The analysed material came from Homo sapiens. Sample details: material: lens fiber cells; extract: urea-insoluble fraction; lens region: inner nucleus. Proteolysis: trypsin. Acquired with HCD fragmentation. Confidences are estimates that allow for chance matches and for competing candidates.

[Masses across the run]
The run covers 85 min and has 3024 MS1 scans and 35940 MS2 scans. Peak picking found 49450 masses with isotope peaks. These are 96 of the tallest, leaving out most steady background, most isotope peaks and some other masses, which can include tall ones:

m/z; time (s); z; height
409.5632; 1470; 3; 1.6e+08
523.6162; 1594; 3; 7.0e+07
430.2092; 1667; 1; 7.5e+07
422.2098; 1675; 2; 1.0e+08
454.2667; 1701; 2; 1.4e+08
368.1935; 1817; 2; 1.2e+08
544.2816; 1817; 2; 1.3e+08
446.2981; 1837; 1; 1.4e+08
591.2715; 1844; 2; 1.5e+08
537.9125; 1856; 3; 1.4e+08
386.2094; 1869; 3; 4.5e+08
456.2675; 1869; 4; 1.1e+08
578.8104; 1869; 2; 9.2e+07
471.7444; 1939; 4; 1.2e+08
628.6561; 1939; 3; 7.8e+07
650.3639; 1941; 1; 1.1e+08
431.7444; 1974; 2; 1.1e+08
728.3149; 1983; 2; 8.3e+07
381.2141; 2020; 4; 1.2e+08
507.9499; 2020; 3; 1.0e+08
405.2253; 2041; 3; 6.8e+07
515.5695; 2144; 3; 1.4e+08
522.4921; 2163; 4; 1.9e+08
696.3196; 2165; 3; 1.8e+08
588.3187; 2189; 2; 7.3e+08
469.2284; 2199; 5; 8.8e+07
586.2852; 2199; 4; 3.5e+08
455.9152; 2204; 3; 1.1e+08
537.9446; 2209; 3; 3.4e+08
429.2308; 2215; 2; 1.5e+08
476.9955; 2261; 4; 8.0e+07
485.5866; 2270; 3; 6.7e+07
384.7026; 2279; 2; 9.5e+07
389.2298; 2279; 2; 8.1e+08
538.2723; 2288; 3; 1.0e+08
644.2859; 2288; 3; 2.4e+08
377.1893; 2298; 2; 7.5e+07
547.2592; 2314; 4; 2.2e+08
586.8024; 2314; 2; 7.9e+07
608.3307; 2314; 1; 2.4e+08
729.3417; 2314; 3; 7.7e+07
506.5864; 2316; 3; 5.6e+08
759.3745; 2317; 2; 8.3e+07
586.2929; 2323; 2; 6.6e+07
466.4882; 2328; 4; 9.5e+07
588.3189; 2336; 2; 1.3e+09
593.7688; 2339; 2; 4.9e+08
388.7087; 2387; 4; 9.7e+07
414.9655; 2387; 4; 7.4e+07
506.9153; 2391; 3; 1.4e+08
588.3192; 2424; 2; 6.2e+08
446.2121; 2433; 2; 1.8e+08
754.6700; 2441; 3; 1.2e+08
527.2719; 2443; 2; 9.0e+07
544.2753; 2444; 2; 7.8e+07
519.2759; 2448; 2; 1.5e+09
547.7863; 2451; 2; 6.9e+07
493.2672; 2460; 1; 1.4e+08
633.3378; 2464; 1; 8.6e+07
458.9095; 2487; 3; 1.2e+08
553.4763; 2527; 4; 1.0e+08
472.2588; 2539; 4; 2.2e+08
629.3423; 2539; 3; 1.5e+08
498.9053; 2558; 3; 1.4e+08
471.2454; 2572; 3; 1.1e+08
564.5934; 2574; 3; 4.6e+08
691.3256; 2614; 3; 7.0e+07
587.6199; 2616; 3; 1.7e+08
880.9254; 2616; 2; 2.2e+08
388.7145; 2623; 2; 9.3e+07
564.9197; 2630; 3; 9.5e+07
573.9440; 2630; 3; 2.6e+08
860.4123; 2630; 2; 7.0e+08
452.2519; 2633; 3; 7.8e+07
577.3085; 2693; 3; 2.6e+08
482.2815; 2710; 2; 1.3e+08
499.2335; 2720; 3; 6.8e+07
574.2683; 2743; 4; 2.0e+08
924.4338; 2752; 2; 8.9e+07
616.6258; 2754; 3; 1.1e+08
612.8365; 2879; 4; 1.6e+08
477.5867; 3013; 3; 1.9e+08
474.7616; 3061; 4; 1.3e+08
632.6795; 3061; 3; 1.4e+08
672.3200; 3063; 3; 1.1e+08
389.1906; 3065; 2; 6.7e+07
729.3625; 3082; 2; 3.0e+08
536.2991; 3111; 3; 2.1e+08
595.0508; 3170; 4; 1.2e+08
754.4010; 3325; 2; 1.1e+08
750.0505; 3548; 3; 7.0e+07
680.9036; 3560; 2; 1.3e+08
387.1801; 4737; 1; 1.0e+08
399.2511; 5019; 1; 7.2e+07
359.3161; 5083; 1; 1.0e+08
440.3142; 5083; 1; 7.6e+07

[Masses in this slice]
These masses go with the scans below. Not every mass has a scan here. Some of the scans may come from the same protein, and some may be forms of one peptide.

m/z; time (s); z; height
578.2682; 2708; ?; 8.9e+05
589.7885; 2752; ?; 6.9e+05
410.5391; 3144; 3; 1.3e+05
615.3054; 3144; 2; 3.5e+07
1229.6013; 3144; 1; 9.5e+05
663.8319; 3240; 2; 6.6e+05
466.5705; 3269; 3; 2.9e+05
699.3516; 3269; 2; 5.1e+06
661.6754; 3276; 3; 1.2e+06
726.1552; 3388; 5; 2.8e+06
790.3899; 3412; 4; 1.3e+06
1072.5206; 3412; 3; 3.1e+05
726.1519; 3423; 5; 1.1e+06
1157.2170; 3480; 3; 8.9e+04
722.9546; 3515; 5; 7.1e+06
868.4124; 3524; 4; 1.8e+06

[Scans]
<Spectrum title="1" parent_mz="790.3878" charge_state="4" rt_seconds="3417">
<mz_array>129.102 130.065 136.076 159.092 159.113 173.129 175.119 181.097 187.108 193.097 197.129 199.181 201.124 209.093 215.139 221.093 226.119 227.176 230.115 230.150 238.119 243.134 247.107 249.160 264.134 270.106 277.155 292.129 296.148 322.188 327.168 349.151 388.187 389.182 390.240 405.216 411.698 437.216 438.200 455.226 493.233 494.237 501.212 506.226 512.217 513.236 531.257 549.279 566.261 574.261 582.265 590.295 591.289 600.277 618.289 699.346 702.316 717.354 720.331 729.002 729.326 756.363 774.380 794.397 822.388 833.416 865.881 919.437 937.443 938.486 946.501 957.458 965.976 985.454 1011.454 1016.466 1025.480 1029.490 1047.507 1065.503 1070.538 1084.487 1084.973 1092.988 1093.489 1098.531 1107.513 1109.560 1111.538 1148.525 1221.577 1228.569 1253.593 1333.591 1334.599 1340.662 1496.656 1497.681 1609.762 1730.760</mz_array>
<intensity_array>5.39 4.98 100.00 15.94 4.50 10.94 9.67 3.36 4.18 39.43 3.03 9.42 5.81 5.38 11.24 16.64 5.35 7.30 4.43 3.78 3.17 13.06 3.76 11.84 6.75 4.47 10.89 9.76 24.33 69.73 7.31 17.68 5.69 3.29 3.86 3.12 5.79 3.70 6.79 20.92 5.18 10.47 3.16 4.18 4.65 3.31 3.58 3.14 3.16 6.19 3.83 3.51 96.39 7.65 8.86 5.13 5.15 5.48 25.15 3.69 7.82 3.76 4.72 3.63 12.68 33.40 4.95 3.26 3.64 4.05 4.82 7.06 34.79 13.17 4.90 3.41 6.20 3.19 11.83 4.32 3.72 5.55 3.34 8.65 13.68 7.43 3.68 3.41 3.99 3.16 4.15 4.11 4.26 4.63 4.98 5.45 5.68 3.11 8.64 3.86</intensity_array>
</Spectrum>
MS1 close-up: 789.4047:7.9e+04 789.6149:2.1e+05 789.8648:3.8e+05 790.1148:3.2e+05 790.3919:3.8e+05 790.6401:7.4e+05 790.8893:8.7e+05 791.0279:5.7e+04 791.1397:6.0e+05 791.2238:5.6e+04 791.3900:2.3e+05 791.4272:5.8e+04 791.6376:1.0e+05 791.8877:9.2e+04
Ions assigned: immonium Y = 136.076; immonium W = 159.092; a2 = 159.113; y1 = 175.119; b2 = 187.108; int(GY-CO) = 193.097; int(LL-CO) = 199.181; int(LE-CO) = 215.139; int(GY) = 221.093; int(LL) = 227.176; int(LE) = 243.134; int(YL-CO) = 249.160; int(YQ-CO) = 264.134; int(YL) = 277.155; int(YQ) = 292.129; y5++ = 296.148; y2 = 322.188; int(GYQ) = 349.151; int(QYP) = 389.182; int(YLL) = 390.240; int(QYL) = 405.216; y3 = 437.216; y4 = 494.237; int(GYQY) = 512.217; y5-NH3 = 574.261; a6 = 590.295; y5 = 591.289; b6-H2O = 600.277; b6 = 618.289; b7-H2O = 699.346; y6-H2O = 702.316; b7 = 717.354; y6 = 720.331; b8-H2O = 756.363; b8 = 774.380; y7 = 833.416; b9-H2O = 919.437; b9 = 937.443; y8 = 946.501; y16-NH3++ = 957.458; y16++ = 965.976; b18-H2O++ = 1016.466; b18++ = 1025.480; y17++ = 1047.507; b10 = 1065.503; y9 = 1109.560; y18++ = 1111.538; y20++ = 1221.577; b11 = 1228.569
Shortlist:
#1 VSSGTWVGYQYPGYRGYQYLLEPGDFR (prob. 0.99)

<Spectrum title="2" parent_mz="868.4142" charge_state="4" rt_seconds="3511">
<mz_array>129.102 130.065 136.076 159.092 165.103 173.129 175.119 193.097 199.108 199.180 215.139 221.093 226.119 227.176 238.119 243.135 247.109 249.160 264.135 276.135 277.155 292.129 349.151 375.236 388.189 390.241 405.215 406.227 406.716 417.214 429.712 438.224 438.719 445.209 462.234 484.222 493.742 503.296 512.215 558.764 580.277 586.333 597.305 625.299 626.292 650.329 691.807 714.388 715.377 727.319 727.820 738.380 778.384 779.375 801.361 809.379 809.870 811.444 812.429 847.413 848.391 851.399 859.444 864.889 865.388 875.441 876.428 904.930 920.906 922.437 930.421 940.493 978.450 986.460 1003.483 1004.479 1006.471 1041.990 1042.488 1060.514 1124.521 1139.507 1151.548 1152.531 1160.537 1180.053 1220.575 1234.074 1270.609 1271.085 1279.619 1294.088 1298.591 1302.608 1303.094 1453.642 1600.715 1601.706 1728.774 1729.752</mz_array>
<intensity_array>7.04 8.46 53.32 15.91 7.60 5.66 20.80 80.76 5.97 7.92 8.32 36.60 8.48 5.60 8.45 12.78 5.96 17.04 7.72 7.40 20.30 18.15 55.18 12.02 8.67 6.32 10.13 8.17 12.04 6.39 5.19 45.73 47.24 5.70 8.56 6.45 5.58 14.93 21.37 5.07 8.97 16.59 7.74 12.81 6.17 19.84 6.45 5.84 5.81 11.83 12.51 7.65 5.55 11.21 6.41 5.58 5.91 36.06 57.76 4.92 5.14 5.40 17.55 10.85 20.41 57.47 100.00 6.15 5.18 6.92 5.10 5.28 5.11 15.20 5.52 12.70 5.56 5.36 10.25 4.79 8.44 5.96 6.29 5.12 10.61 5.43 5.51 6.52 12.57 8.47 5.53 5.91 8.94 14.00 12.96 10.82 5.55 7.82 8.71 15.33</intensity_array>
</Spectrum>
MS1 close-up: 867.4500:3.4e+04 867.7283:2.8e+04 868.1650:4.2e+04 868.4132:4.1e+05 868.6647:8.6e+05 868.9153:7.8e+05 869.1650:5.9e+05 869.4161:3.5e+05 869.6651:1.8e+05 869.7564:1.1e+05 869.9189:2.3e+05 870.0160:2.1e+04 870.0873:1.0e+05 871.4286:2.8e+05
Ions assigned: immonium Y = 136.076; immonium W = 159.092; y1 = 175.119; a2 = 193.097; int(LL-CO) = 199.180; int(LE-CO) = 215.139; b2 = 221.093; int(PQ) = 226.119; int(LL) = 227.176; int(LE) = 243.135; int(YL-CO) = 249.160; int(YQ-CO) = 264.135; int(GAF) = 276.135; int(YL) = 277.155; int(YQ) = 292.129; b3 = 349.151; y3 = 375.236; int(YLL) = 390.241; int(QYL) = 405.215; y7-CH4SO++ = 406.227; y7-NH3++ = 429.712; y7++ = 438.224; int(AFQ[Deamidated]P) = 445.209; a4 = 484.222; y8-H2O++ = 493.742; y4 = 503.296; b4 = 512.215; y5-CH4SO = 586.333; a5 = 597.305; b5 = 625.299; b15+++ = 626.292; y5 = 650.329; y6-CH4SO = 714.388; b6 = 738.380; y6 = 778.384; y7-CH4SO = 811.444; y7 = 875.441; b15-NH3++ = 930.421; y8-H2O = 986.460; b16++ = 1003.483; y8 = 1004.479; y9 = 1151.548; b19++ = 1160.537; b20++ = 1234.074; y11 = 1279.619; y21-NH3++ = 1294.088; b21++ = 1298.591; y21++ = 1302.608
Shortlist:
#1 GYQYLLEPGDFRHWNEWGAFQ[Deamidated]PQM[Oxidation]QSLR (prob. 0.90)
#2 GYQYLLEPGDFRHWNEWGAFQPQ[Deamidated]M[Oxidation]QSLR (prob. 0.05)

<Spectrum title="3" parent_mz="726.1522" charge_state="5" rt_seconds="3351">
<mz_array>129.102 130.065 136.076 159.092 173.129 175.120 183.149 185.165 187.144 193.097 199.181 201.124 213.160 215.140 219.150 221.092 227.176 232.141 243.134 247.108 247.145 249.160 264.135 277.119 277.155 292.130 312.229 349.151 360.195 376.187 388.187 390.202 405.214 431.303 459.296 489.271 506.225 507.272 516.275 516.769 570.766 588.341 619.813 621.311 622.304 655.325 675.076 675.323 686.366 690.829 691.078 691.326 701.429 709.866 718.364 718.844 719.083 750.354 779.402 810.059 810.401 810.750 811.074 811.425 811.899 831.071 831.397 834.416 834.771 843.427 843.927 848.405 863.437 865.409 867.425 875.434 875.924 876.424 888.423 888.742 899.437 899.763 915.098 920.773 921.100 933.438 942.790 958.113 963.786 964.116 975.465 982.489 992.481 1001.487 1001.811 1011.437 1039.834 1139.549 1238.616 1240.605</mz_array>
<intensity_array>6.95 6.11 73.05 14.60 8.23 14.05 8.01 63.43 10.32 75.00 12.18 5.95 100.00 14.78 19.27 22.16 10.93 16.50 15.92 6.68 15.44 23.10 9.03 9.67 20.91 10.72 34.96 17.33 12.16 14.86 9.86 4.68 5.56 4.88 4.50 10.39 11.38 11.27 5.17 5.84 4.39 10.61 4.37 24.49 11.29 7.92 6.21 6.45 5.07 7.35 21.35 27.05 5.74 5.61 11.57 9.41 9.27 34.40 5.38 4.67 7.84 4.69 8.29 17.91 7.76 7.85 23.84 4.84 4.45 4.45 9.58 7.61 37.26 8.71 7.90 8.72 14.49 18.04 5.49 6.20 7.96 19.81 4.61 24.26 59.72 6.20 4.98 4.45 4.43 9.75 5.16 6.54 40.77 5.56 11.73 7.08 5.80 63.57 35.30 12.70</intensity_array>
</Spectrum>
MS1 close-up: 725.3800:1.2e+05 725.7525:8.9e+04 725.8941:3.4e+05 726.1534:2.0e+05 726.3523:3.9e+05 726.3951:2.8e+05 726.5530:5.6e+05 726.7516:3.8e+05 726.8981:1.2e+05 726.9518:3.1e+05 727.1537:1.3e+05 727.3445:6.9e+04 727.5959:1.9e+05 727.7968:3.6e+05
Ions assigned: immonium Y = 136.076; immonium W = 159.092; y1 = 175.120; a2 = 193.097; b2 = 221.092; b3 = 349.151; int(QYL) = 405.214; y8++ = 516.769; y15+++ = 622.304; y12-CH4SO++ = 686.366; y12++ = 718.364; b18+++ = 750.354; y19+++ = 831.071; y14-CH4SO++ = 843.927; b7 = 867.425; y14++ = 875.924; y14++ isotope = 876.424; y21+++ = 888.423; y22+++ = 920.773; y22+++ isotope = 921.100; y23+++ = 963.786; y23+++ isotope = 964.116; y24+++ = 1001.487
Shortlist:
#1 GYQYLLEPGDFRHWNEWGAFQPQ[Deamidated]M[Oxidation]QSLRR (prob. 0.25)
#2 GYQYLLEPGDFRHWNEWGAFQPQM[Oxidation]Q[Deamidated]SLRR (prob. 0.20)
#3 GYQYLLEPGDFRHWNEWGAFQ[Deamidated]PQM[Oxidation]QSLRR (prob. 0.20)
#4 GYQYLLEPGDFRHWNEWGAFQPQM[Oxidation]QSLRR as its M+1 isotope (prob. 0.15)
#5 something unlisted (prob. 0.20)

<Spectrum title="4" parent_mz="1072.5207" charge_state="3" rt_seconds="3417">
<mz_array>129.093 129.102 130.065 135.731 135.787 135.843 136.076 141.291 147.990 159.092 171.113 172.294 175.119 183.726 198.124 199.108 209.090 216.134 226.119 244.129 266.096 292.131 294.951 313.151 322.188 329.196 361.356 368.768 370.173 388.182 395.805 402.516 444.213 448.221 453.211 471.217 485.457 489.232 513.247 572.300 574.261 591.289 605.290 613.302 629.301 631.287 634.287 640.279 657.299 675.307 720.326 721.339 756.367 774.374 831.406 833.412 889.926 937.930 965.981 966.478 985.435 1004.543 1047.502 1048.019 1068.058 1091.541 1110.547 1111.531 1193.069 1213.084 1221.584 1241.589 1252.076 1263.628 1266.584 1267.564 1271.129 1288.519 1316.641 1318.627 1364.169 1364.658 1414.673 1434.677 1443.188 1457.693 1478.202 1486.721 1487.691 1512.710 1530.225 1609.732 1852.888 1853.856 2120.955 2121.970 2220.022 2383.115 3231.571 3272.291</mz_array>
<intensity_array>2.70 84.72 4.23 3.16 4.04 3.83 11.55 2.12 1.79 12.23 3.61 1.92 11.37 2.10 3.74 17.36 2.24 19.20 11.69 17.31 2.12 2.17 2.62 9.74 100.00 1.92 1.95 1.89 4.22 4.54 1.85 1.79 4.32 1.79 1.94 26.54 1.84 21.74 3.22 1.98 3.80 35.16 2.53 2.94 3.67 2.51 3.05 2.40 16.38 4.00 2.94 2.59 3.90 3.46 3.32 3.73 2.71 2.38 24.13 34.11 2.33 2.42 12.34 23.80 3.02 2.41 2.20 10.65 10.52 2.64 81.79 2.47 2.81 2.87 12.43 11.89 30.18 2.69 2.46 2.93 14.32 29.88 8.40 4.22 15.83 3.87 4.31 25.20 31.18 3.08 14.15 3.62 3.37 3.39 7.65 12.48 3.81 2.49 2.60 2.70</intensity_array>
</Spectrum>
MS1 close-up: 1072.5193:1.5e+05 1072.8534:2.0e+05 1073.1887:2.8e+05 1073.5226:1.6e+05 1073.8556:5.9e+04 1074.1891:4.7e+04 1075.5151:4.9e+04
Relative to scan 1, the neutral mass is about 57.02 Da heavier. Shared peaks include that scan's y2, y5, y6, y7, y16++, y17++, y18++ and y20++. Shifted by that mass: scan 1's b2 to 244.129, b6 to 675.307, b7 to 774.374, b8 to 831.406.
Ions assigned: a1 = 129.102; immonium Y = 136.076; immonium W = 159.092; y1 = 175.119; a2 = 216.134; b2-H2O = 226.119; b2 = 244.129; int(YQ) = 292.131; b3-H2O = 313.151; y2 = 322.188; b4-H2O = 370.173; b4 = 388.182; int(VGYQ) = 448.221; b5-H2O = 471.217; b5 = 489.232; y5-NH3 = 574.261; y5 = 591.289; b6-H2O = 657.299; b6 = 675.307; y6 = 720.326; b7-H2O = 756.367; b7 = 774.374; b8 = 831.406; y7 = 833.412; y16++ = 965.981; y16++ isotope = 966.478; y17++ = 1047.502; y9-H2O = 1091.541; y18++ = 1111.531; y19++ = 1193.069; y20-NH3++ = 1213.084; y20++ = 1221.584; b11-H2O = 1267.564; y21++ = 1271.129; y22++ = 1364.169; y23++ = 1414.673; y24-NH3++ = 1434.677; y24++ = 1443.188; y12 = 1457.693; y25-NH3++ = 1478.202; y25++ = 1486.721; b26-NH3++ = 1512.710; y26++ = 1530.225; b20 = 2383.115
Shortlist:
#1 [Carbamidomethyl]-VSSGTWVGYQYPGYRGYQYLLEPGDFR (prob. 0.90)

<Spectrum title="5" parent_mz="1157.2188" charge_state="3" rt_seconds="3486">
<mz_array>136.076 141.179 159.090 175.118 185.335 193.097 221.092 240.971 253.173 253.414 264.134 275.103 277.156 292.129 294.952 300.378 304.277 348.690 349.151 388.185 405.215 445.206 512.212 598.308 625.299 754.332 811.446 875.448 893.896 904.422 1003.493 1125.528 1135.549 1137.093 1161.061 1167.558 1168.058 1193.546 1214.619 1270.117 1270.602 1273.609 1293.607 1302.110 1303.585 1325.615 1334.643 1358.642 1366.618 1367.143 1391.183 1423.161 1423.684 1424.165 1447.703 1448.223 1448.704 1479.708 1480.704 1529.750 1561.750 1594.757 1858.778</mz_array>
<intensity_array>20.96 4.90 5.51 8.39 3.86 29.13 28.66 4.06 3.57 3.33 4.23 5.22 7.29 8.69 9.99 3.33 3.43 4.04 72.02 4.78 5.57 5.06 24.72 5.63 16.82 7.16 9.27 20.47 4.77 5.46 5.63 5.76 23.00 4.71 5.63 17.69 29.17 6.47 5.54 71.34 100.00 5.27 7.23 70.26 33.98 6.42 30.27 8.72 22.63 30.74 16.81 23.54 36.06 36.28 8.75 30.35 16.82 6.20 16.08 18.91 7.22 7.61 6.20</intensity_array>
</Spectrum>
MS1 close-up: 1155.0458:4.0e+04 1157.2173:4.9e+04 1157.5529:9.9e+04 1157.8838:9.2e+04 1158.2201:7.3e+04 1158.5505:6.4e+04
Ions assigned: immonium Y = 136.076; immonium W = 159.090; y1 = 175.118; a2 = 193.097; b2 = 221.092; b3 = 349.151; int(QYL) = 405.215; b4 = 512.212; b5 = 625.299; y7-CH4SO = 811.446; y7 = 875.448; y8 = 1003.493; y18-CH4SO++ = 1135.549; y18++ = 1167.558; y18++ isotope = 1168.058; y21-NH3++ = 1293.607; y21++ = 1302.110; y22++ = 1366.618; y23++ = 1423.161; y12-NH3 = 1447.703; y24++ = 1479.708; y13-CH4SO = 1529.750
Shortlist:
#1 GYQYLLEPGDFRHWNEWGAFQPQM[Oxidation]QSLR (prob. 0.35)
#2 something unlisted (prob. 0.65)

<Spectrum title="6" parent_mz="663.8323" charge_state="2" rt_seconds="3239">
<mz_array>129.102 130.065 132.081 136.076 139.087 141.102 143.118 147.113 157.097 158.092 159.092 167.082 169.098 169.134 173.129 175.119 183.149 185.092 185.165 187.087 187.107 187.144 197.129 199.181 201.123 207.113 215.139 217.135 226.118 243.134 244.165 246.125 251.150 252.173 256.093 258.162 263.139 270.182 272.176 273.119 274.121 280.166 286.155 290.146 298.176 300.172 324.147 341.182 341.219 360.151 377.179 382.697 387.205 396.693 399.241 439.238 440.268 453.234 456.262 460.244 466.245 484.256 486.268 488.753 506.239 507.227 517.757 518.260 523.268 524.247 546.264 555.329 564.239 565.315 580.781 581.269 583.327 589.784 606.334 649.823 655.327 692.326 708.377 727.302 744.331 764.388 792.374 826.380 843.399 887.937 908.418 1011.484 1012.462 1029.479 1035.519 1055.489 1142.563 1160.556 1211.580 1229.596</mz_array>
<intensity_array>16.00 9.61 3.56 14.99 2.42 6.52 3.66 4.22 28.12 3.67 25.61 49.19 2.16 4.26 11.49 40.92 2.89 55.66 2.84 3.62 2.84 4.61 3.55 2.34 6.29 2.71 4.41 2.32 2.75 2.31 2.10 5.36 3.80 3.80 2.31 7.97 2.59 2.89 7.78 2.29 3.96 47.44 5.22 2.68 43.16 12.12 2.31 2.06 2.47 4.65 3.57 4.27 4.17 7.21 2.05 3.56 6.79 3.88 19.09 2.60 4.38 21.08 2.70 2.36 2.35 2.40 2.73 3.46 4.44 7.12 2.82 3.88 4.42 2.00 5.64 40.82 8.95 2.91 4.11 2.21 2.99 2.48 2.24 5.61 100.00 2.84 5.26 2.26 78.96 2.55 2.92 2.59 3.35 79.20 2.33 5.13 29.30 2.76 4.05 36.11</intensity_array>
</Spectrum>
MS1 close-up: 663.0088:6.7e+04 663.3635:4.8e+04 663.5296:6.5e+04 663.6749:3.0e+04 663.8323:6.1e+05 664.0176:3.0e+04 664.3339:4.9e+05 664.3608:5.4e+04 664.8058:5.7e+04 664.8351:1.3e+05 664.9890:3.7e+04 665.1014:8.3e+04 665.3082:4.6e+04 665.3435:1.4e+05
Ions assigned: immonium Y = 136.076; a2 = 157.097; y1-NH3 = 158.092; immonium W = 159.092; b2-H2O = 167.082; int(SL-CO) = 173.129; y1 = 175.119; b2 = 185.092; int(SL) = 201.123; int(WV-CO) = 258.162; int(VY) = 263.139; a3 = 270.182; int(LW-CO) = 272.176; y2-NH3 = 273.119; b3-H2O = 280.166; int(WV) = 286.155; y2 = 290.146; b3 = 298.176; int(LW) = 300.172; y3-NH3 = 360.151; y3 = 377.179; int(SLW) = 387.205; int(LWV) = 399.241; a4 = 456.262; b4-H2O = 466.245; b4 = 484.256; int(SLWV) = 486.268; y4-H2O = 506.239; y4 = 524.247; a5 = 555.329; y5-NH3 = 564.239; b5-H2O = 565.315; y5 = 581.269; b5 = 583.327; y6-NH3 = 727.302; y6 = 744.331; y7-NH3 = 826.380; y7 = 843.399; y8-NH3 = 1012.462; y8 = 1029.479; y9 = 1142.563; y10-H2O = 1211.580; y10 = 1229.596
Shortlist:
#1 PSLWVYGFSDR (prob. 0.99)

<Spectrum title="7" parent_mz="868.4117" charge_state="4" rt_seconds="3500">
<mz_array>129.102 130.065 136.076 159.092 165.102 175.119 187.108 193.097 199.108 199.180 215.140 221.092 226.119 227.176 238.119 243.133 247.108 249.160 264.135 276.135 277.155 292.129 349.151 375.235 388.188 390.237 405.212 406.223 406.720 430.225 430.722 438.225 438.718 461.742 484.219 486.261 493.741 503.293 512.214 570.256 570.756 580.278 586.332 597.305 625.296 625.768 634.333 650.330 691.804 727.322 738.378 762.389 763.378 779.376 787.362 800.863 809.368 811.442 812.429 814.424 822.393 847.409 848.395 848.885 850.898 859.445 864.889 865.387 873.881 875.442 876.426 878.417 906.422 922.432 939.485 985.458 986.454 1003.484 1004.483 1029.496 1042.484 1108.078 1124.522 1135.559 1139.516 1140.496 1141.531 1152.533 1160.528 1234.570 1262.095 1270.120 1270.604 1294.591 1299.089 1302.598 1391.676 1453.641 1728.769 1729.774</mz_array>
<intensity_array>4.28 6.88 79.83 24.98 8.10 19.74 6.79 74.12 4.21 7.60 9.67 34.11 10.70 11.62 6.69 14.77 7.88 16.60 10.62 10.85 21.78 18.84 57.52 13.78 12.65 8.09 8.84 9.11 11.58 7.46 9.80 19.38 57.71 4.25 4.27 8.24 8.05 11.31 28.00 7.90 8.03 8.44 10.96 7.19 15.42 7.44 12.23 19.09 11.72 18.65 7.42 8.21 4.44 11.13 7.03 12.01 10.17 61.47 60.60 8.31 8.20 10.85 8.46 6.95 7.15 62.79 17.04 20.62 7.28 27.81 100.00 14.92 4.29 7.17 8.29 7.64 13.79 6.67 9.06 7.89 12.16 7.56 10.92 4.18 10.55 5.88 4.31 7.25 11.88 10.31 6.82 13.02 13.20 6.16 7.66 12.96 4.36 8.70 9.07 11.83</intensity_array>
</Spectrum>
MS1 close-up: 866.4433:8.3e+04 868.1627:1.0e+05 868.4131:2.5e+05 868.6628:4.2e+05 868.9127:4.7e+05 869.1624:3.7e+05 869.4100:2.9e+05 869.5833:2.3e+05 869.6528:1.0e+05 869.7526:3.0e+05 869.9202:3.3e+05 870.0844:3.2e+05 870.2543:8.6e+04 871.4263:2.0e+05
The same precursor as scan 2 and at about the same time. A modification may sit on another residue here, which would move the fragments between the two sites. The peaks in common include scan 2's b6, b19++, y1, y3, y4, y5, y8 and y21++.
Ions assigned: immonium Y = 136.076; immonium W = 159.092; y1 = 175.119; a2 = 193.097; int(LL-CO) = 199.180; int(LE-CO) = 215.140; b2 = 221.092; int(QP) = 226.119; int(LL) = 227.176; int(LE) = 243.133; int(YL-CO) = 249.160; int(YQ-CO) = 264.135; int(FQ) = 276.135; int(YL) = 277.155; int(YQ) = 292.129; b3 = 349.151; y3 = 375.235; int(YLL) = 390.237; int(QYL) = 405.212; y7-CH4SO++ = 406.720; y7++ = 438.718; a4 = 484.219; y8-H2O++ = 493.741; y4 = 503.293; b4 = 512.214; y5-CH4SO = 586.332; a5 = 597.305; b5 = 625.296; y5 = 650.330; b6 = 738.378; y6 = 779.376; y7-CH4SO = 812.429; y7 = 876.426; b9-H2O = 1003.484; y8 = 1004.483; b19++ = 1160.528; y21-CH4SO++ = 1270.604; y21++ = 1302.598
Shortlist:
#1 GYQYLLEPGDFRHWNEWGAFQPQ[Deamidated]M[Oxidation]QSLR (prob. 0.60)
#2 GYQYLLEPGDFRHWNEWGAFQP[Oxidation]Q[Deamidated]MQSLR (prob. 0.30)

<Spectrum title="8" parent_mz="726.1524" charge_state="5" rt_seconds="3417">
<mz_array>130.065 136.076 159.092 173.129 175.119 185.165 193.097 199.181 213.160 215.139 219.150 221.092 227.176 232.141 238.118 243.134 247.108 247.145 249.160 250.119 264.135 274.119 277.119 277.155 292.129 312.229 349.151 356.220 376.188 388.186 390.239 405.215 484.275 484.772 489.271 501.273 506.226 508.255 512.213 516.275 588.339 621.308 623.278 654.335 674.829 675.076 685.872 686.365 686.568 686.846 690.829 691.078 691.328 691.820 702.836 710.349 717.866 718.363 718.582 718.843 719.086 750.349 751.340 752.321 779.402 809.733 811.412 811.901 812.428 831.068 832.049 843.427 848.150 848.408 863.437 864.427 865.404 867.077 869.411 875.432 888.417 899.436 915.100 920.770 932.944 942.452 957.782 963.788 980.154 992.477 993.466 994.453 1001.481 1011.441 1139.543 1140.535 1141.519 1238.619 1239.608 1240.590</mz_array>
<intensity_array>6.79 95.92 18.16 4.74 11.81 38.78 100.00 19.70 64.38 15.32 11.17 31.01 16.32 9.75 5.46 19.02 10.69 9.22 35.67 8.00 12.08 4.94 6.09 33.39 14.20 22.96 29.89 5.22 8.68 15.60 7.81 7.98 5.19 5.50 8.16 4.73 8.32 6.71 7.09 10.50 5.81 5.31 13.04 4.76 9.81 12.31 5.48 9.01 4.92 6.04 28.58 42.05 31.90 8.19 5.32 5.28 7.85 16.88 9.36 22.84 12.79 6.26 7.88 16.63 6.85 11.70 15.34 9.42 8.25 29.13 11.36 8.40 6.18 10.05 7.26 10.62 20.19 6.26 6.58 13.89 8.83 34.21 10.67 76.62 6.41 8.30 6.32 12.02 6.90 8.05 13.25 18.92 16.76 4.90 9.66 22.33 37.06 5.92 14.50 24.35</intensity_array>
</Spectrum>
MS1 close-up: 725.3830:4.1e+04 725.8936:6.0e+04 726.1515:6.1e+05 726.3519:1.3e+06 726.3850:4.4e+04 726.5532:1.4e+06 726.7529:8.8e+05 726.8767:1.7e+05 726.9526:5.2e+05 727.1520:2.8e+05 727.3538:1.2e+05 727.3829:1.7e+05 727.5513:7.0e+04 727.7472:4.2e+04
Relative to scan 2, the neutral mass is about 156.10 Da heavier. The peaks in common include scan 2's b2, b3, b4 and y1. Shifted by that mass, divided by the ion's charge: that scan's y7++ to 516.275 (y8++ here).
Ions assigned: immonium Y = 136.076; immonium W = 159.092; y1 = 175.119; a2 = 193.097; b2 = 221.092; b3 = 349.151; int(LLE) = 356.220; int(YLL) = 390.239; int(QYL) = 405.215; y8-CH4SO++ = 484.275; y8-CH4SO++ isotope = 484.772; b4 = 512.213; y8++ = 516.275; y10++ = 654.335; y12-CH4SO++ = 686.365; y12++ = 718.363; b18+++ = 750.349; y19+++ = 831.068; y20+++ = 869.411; y21+++ = 888.417; y22+++ = 920.770; y15++ = 932.944; y23+++ = 963.788; b16-H2O++ = 994.453; y24+++ = 1001.481
Shortlist:
#1 GYQYLLEPGDFRHWNEWGAFQ[Deamidated]PQM[Oxidation]QSLRR (prob. 0.55)
#2 GYQYLLEPGDFRHWN[Deamidated]EWGAFQPQM[Oxidation]QSLRR (prob. 0.10)
#3 GYQYLLEPGDFRHWNEWGAFQPQM[Oxidation]QSLRR as its M+1 isotope (prob. 0.10)
#4 GYQYLLEPGDFRHWNEWGAFQ[Deamidated]P[Oxidation]QMQSLRR (prob. 0.05)
#5 something unlisted (prob. 0.20)

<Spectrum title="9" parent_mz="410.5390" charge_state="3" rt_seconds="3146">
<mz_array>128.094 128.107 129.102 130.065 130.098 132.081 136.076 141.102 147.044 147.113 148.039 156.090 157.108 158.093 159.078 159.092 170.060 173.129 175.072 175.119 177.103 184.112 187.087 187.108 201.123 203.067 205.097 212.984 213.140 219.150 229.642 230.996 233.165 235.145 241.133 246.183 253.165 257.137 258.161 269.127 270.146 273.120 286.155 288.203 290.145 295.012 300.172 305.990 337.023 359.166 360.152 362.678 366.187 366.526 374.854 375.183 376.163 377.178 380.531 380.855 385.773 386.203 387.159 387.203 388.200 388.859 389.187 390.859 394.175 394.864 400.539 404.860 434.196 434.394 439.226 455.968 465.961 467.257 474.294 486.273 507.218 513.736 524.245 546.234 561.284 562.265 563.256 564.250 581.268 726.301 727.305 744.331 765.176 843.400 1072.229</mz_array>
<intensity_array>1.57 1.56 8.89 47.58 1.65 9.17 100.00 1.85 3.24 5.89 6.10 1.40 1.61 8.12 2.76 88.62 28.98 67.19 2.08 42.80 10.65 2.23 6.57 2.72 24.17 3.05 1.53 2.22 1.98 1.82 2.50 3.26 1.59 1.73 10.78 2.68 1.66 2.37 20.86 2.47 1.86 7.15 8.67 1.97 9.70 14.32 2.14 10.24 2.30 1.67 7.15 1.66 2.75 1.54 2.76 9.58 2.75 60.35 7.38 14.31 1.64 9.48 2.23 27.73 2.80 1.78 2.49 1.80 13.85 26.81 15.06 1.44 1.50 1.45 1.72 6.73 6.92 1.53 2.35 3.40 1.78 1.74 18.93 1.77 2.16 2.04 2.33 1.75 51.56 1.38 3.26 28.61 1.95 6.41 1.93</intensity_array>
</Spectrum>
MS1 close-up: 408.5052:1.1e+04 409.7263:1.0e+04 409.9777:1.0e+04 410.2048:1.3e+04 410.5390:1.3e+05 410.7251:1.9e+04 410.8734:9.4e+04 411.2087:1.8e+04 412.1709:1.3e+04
Against scan 6, the neutral mass is about 97.05 Da lighter. Shared peaks include scan 6's y1, y2, y3, y4, y5, y6 and y7. Moved by the same mass: scan 6's b3 to 201.123 (b2 here), b4 to 387.203 (b3 here), b5 to 486.273 (b4 here).
Ions assigned: immonium Y = 136.076; y1-H2O = 157.108; y1-NH3 = 158.093; immonium W = 159.092; a2 = 173.129; int(SD-CO) = 175.072; y1 = 175.119; int(GF-CO) = 177.103; b2 = 201.123; int(SD) = 203.067; int(GF) = 205.097; int(WV-CO) = 258.161; y2-NH3 = 273.120; int(WV) = 286.155; y2 = 290.145; int(LW) = 300.172; y3-H2O = 359.166; y3-NH3 = 360.152; y3 = 377.178; b3 = 387.203; p-NH3+++ = 404.860; b4 = 486.273; y4-NH3 = 507.218; y4 = 524.245; y5-H2O = 563.256; y5 = 581.268; y6-NH3 = 727.305; y6 = 744.331; y7 = 843.400
Shortlist:
#1 SLWVYGFSDR (prob. 0.99)

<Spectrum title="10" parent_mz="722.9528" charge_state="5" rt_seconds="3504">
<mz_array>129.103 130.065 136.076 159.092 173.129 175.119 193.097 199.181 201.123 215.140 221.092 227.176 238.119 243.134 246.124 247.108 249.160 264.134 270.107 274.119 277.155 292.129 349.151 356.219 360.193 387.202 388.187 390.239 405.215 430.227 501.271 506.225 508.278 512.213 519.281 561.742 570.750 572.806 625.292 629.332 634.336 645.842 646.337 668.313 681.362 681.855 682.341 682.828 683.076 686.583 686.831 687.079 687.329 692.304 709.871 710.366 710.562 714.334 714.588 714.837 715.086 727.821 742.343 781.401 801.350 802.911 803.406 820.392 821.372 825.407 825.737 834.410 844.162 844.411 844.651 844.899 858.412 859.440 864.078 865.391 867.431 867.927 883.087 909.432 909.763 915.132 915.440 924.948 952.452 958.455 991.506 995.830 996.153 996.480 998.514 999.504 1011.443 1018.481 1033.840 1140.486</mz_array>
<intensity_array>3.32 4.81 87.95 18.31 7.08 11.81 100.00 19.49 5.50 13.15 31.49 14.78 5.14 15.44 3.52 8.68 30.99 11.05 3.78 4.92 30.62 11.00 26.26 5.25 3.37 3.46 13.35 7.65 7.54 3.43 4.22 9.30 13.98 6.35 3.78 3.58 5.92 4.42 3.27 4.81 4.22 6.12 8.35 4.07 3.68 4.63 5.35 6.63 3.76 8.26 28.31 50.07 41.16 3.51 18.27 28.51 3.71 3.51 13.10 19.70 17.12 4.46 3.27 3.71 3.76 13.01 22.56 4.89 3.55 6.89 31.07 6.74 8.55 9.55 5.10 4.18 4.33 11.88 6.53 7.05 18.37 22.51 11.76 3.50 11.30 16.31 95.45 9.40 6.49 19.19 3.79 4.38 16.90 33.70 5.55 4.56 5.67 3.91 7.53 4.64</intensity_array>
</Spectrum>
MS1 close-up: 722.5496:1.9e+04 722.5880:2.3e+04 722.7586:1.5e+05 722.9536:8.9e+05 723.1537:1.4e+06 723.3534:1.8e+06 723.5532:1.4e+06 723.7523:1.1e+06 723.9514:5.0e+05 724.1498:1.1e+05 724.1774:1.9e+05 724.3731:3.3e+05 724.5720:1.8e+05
Against scan 2, this peptide measures about 140.10 Da heavier. The peaks in common include scan 2's b2, b3, b4, b5 and y1. Shifted by that mass, divided by the ion's charge: that scan's y7++ to 508.278 (y8++ here).
Ions assigned: immonium Y = 136.076; immonium W = 159.092; int(SL-CO) = 173.129; y1 = 175.119; a2 = 193.097; int(LL-CO) = 199.181; int(SL) = 201.123; int(LE-CO) = 215.140; b2 = 221.092; int(LL) = 227.176; int(LE) = 243.134; int(YL-CO) = 249.160; int(YQ-CO) = 264.134; int(PGD) = 270.107; int(YL) = 277.155; int(YQ) = 292.129; b3 = 349.151; int(LLE) = 356.219; int(YLL) = 390.239; int(QYL) = 405.215; y8++ = 508.278; b4 = 512.213; int(YLLE) = 519.281; y9++ = 572.806; b5 = 625.292; y10++ = 646.337; y11++ = 681.855; y12++ = 710.366; y13++ = 803.406; y19+++ = 825.737; y20+++ = 864.078; b7 = 867.431; y14++ = 867.927; y21+++ = 883.087; y22+++ = 915.440; y15++ = 924.948; y23+++ = 958.455; y24+++ = 996.153; y24+++ isotope = 996.480; y8-NH3 = 998.514; y25+++ = 1033.840
Shortlist:
#1 GYQYLLEPGDFRHWNEWGAFQ[Deamidated]PQMQSLRR (prob. 0.75)
#2 GYQYLLEPGDFRHWNEWGAFQPQMQ[Deamidated]SLRR (prob. 0.10)
#3 GYQYLLEPGDFRHWNEWGAFQPQ[Deamidated]MQSLRR (prob. 0.10)

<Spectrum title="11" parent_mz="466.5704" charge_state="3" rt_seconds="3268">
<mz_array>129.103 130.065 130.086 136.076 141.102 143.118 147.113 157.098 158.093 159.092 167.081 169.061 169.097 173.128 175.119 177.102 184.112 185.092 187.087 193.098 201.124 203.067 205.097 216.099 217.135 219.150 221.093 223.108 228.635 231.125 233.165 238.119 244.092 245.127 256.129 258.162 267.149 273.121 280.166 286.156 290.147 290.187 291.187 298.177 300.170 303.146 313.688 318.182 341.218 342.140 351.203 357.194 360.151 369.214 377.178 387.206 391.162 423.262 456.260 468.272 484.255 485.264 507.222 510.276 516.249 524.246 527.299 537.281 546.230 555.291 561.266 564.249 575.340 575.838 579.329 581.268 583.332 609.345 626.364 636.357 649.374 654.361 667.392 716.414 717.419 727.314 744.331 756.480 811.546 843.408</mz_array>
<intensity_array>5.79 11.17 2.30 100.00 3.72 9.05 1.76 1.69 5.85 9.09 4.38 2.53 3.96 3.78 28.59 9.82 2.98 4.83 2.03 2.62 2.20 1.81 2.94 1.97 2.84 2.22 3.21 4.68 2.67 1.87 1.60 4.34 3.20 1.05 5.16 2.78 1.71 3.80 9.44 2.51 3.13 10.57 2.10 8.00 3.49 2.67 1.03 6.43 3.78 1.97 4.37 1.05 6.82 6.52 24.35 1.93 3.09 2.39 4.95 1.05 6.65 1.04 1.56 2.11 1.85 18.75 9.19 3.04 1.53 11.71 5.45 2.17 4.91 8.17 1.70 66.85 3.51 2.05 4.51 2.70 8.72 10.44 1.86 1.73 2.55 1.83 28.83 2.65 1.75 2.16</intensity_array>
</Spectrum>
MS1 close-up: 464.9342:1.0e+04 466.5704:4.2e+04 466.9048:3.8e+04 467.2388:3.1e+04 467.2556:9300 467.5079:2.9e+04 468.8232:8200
Against scan 6, the neutral mass is about 71.04 Da heavier. The peaks in common include that scan's y1, y2, y3, y4, y5 and y6. Moved by the same mass: that scan's b2 to 256.129 (b3 here), b3 to 369.214 (b4 here), b4 to 555.291 (b5 here), b5 to 654.361 (b6 here).
Ions assigned: immonium Y = 136.076; a2 = 141.102; int(PS-CO) = 157.098; y1-NH3 = 158.093; immonium W = 159.092; int(PS-H2O) = 167.081; b2 = 169.097; int(SL-CO) = 173.128; y1 = 175.119; int(GF-CO) = 177.102; int(PS) = 185.092; int(YG-CO) = 193.098; int(SL) = 201.124; int(SD) = 203.067; int(GF) = 205.097; int(YG) = 221.093; b3-H2O = 238.119; b3 = 256.129; int(WV-CO) = 258.162; y2-NH3 = 273.121; int(PSL-H2O) = 280.166; int(WV) = 286.156; y2 = 290.147; int(PSL) = 298.177; int(LW) = 300.170; a4 = 341.218; b4-H2O = 351.203; y3-NH3 = 360.151; b4 = 369.214; y3 = 377.178; int(SLW) = 387.206; int(PSLW) = 484.255; y4-NH3 = 507.222; y4 = 524.246; a5 = 527.299; b5-H2O = 537.281; b5 = 555.291; y5 = 581.268; a6 = 626.364; b6-H2O = 636.357; b6 = 654.361; y6 = 744.331
Shortlist:
#1 APSLWVYGFSDR (prob. 0.99)

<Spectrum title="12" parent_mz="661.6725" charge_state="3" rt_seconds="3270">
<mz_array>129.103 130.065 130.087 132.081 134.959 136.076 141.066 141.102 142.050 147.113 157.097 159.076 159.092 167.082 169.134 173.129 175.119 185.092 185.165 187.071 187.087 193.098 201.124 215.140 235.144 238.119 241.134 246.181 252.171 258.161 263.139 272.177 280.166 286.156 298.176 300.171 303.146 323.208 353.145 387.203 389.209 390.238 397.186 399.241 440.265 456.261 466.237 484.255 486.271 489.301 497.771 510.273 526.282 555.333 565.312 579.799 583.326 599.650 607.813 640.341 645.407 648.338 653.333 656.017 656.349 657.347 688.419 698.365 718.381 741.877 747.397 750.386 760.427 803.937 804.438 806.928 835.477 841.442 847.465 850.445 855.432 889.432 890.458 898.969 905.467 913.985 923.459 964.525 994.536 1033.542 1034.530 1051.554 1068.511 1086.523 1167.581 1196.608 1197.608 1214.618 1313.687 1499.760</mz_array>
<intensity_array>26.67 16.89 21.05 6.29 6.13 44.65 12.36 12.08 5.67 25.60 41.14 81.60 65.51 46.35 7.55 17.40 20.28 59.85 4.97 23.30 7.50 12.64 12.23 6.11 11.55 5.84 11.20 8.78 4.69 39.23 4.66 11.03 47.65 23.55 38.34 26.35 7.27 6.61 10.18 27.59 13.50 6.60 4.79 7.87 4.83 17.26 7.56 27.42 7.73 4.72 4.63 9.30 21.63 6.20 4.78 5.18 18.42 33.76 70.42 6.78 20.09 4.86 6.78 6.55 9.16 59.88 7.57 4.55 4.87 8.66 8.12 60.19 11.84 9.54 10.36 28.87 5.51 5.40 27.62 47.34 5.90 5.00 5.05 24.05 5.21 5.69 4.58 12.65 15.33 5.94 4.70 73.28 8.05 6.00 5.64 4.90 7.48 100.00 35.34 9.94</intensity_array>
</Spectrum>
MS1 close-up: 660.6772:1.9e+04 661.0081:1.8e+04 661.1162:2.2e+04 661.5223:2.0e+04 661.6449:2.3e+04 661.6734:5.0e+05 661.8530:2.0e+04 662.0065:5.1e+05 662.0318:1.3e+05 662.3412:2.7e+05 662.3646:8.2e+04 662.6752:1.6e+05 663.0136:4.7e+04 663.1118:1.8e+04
Ions assigned: y1-H2O = 129.103; y1-NH3 = 130.087; immonium Y = 136.076; y1 = 147.113; int(VG) = 157.097; a2 = 159.076; immonium W = 159.092; int(PS-H2O) = 167.082; int(SL-CO) = 173.129; int(PS) = 185.092; b2 = 187.071; int(SL) = 201.124; int(VY-CO) = 235.144; y2 = 246.181; int(WV-CO) = 258.161; int(VY) = 263.139; int(LW-CO) = 272.177; int(PSL-H2O) = 280.166; int(WV) = 286.156; int(PSL) = 298.176; int(LW) = 300.171; y6++ = 323.208; b4-H2O = 353.145; int(SLW) = 387.203; y4 = 390.238; int(LWV) = 399.241; int(PSLW) = 484.255; int(SLWV) = 486.271; y5 = 489.301; y9++ = 497.771; y10++ = 526.282; int(PSLWV) = 583.326; y16+++ = 599.650; y11++ = 607.813; y6 = 645.407; y12-H2O++ = 648.338; y12++ = 657.347; y13-NH3++ = 741.877; y13++ = 750.386; y7 = 760.427; y14++ = 806.928; y15-H2O++ = 841.442; y8 = 847.465; y15++ = 850.445; y16-NH3++ = 890.458; y16++ = 898.969; y9 = 994.536; y10-H2O = 1033.542; y10-NH3 = 1034.530; y10 = 1051.554; y11-H2O = 1196.608; y11 = 1214.618; y12 = 1313.687; y13 = 1499.760
Shortlist:
#1 DAPSLWVYGFSDRVGSVK (prob. 0.99)

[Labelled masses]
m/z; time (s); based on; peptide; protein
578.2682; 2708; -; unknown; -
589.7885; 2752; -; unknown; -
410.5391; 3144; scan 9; SLWVYGFSDR; CRYBB1
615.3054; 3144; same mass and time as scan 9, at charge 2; SLWVYGFSDR; CRYBB1
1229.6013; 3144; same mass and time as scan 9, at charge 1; SLWVYGFSDR; CRYBB1
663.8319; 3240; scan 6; PSLWVYGFSDR; CRYBB1
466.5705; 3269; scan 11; APSLWVYGFSDR; CRYBB1
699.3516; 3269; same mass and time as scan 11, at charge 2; APSLWVYGFSDR; CRYBB1
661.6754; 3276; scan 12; DAPSLWVYGFSDRVGSVK; CRYBB1
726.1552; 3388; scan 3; GYQYLLEPGDFRHWNEWGAFQPQ[Deamidated]M[Oxidation]QSLRR (only a guess); CRYBB1, if the peptide is right
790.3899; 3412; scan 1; VSSGTWVGYQYPGYRGYQYLLEPGDFR; CRYBB1
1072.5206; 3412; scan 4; [Carbamidomethyl]-VSSGTWVGYQYPGYRGYQYLLEPGDFR; CRYBB1
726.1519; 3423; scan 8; GYQYLLEPGDFRHWNEWGAFQ[Deamidated]PQM[Oxidation]QSLRR (modification uncertain); CRYBB1
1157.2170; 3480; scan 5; GYQYLLEPGDFRHWNEWGAFQPQM[Oxidation]QSLR (only a guess); CRYBB1, if the peptide is right
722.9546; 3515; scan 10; GYQYLLEPGDFRHWNEWGAFQ[Deamidated]PQMQSLRR (site uncertain); CRYBB1
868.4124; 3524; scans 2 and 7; GYQYLLEPGDFRHWNEWGAFQ[Deamidated]PQM[Oxidation]QSLR (site uncertain); CRYBB1

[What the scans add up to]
- Scans 1, 2, 4, 6, 7, 8, 9, 10, 11 and 12: 7 peptides of Beta-crystallin B1 (CRYBB1, P53674). These scans cover residues 170-231 of its 252 residues. Scans 3 and 5 may belong here too.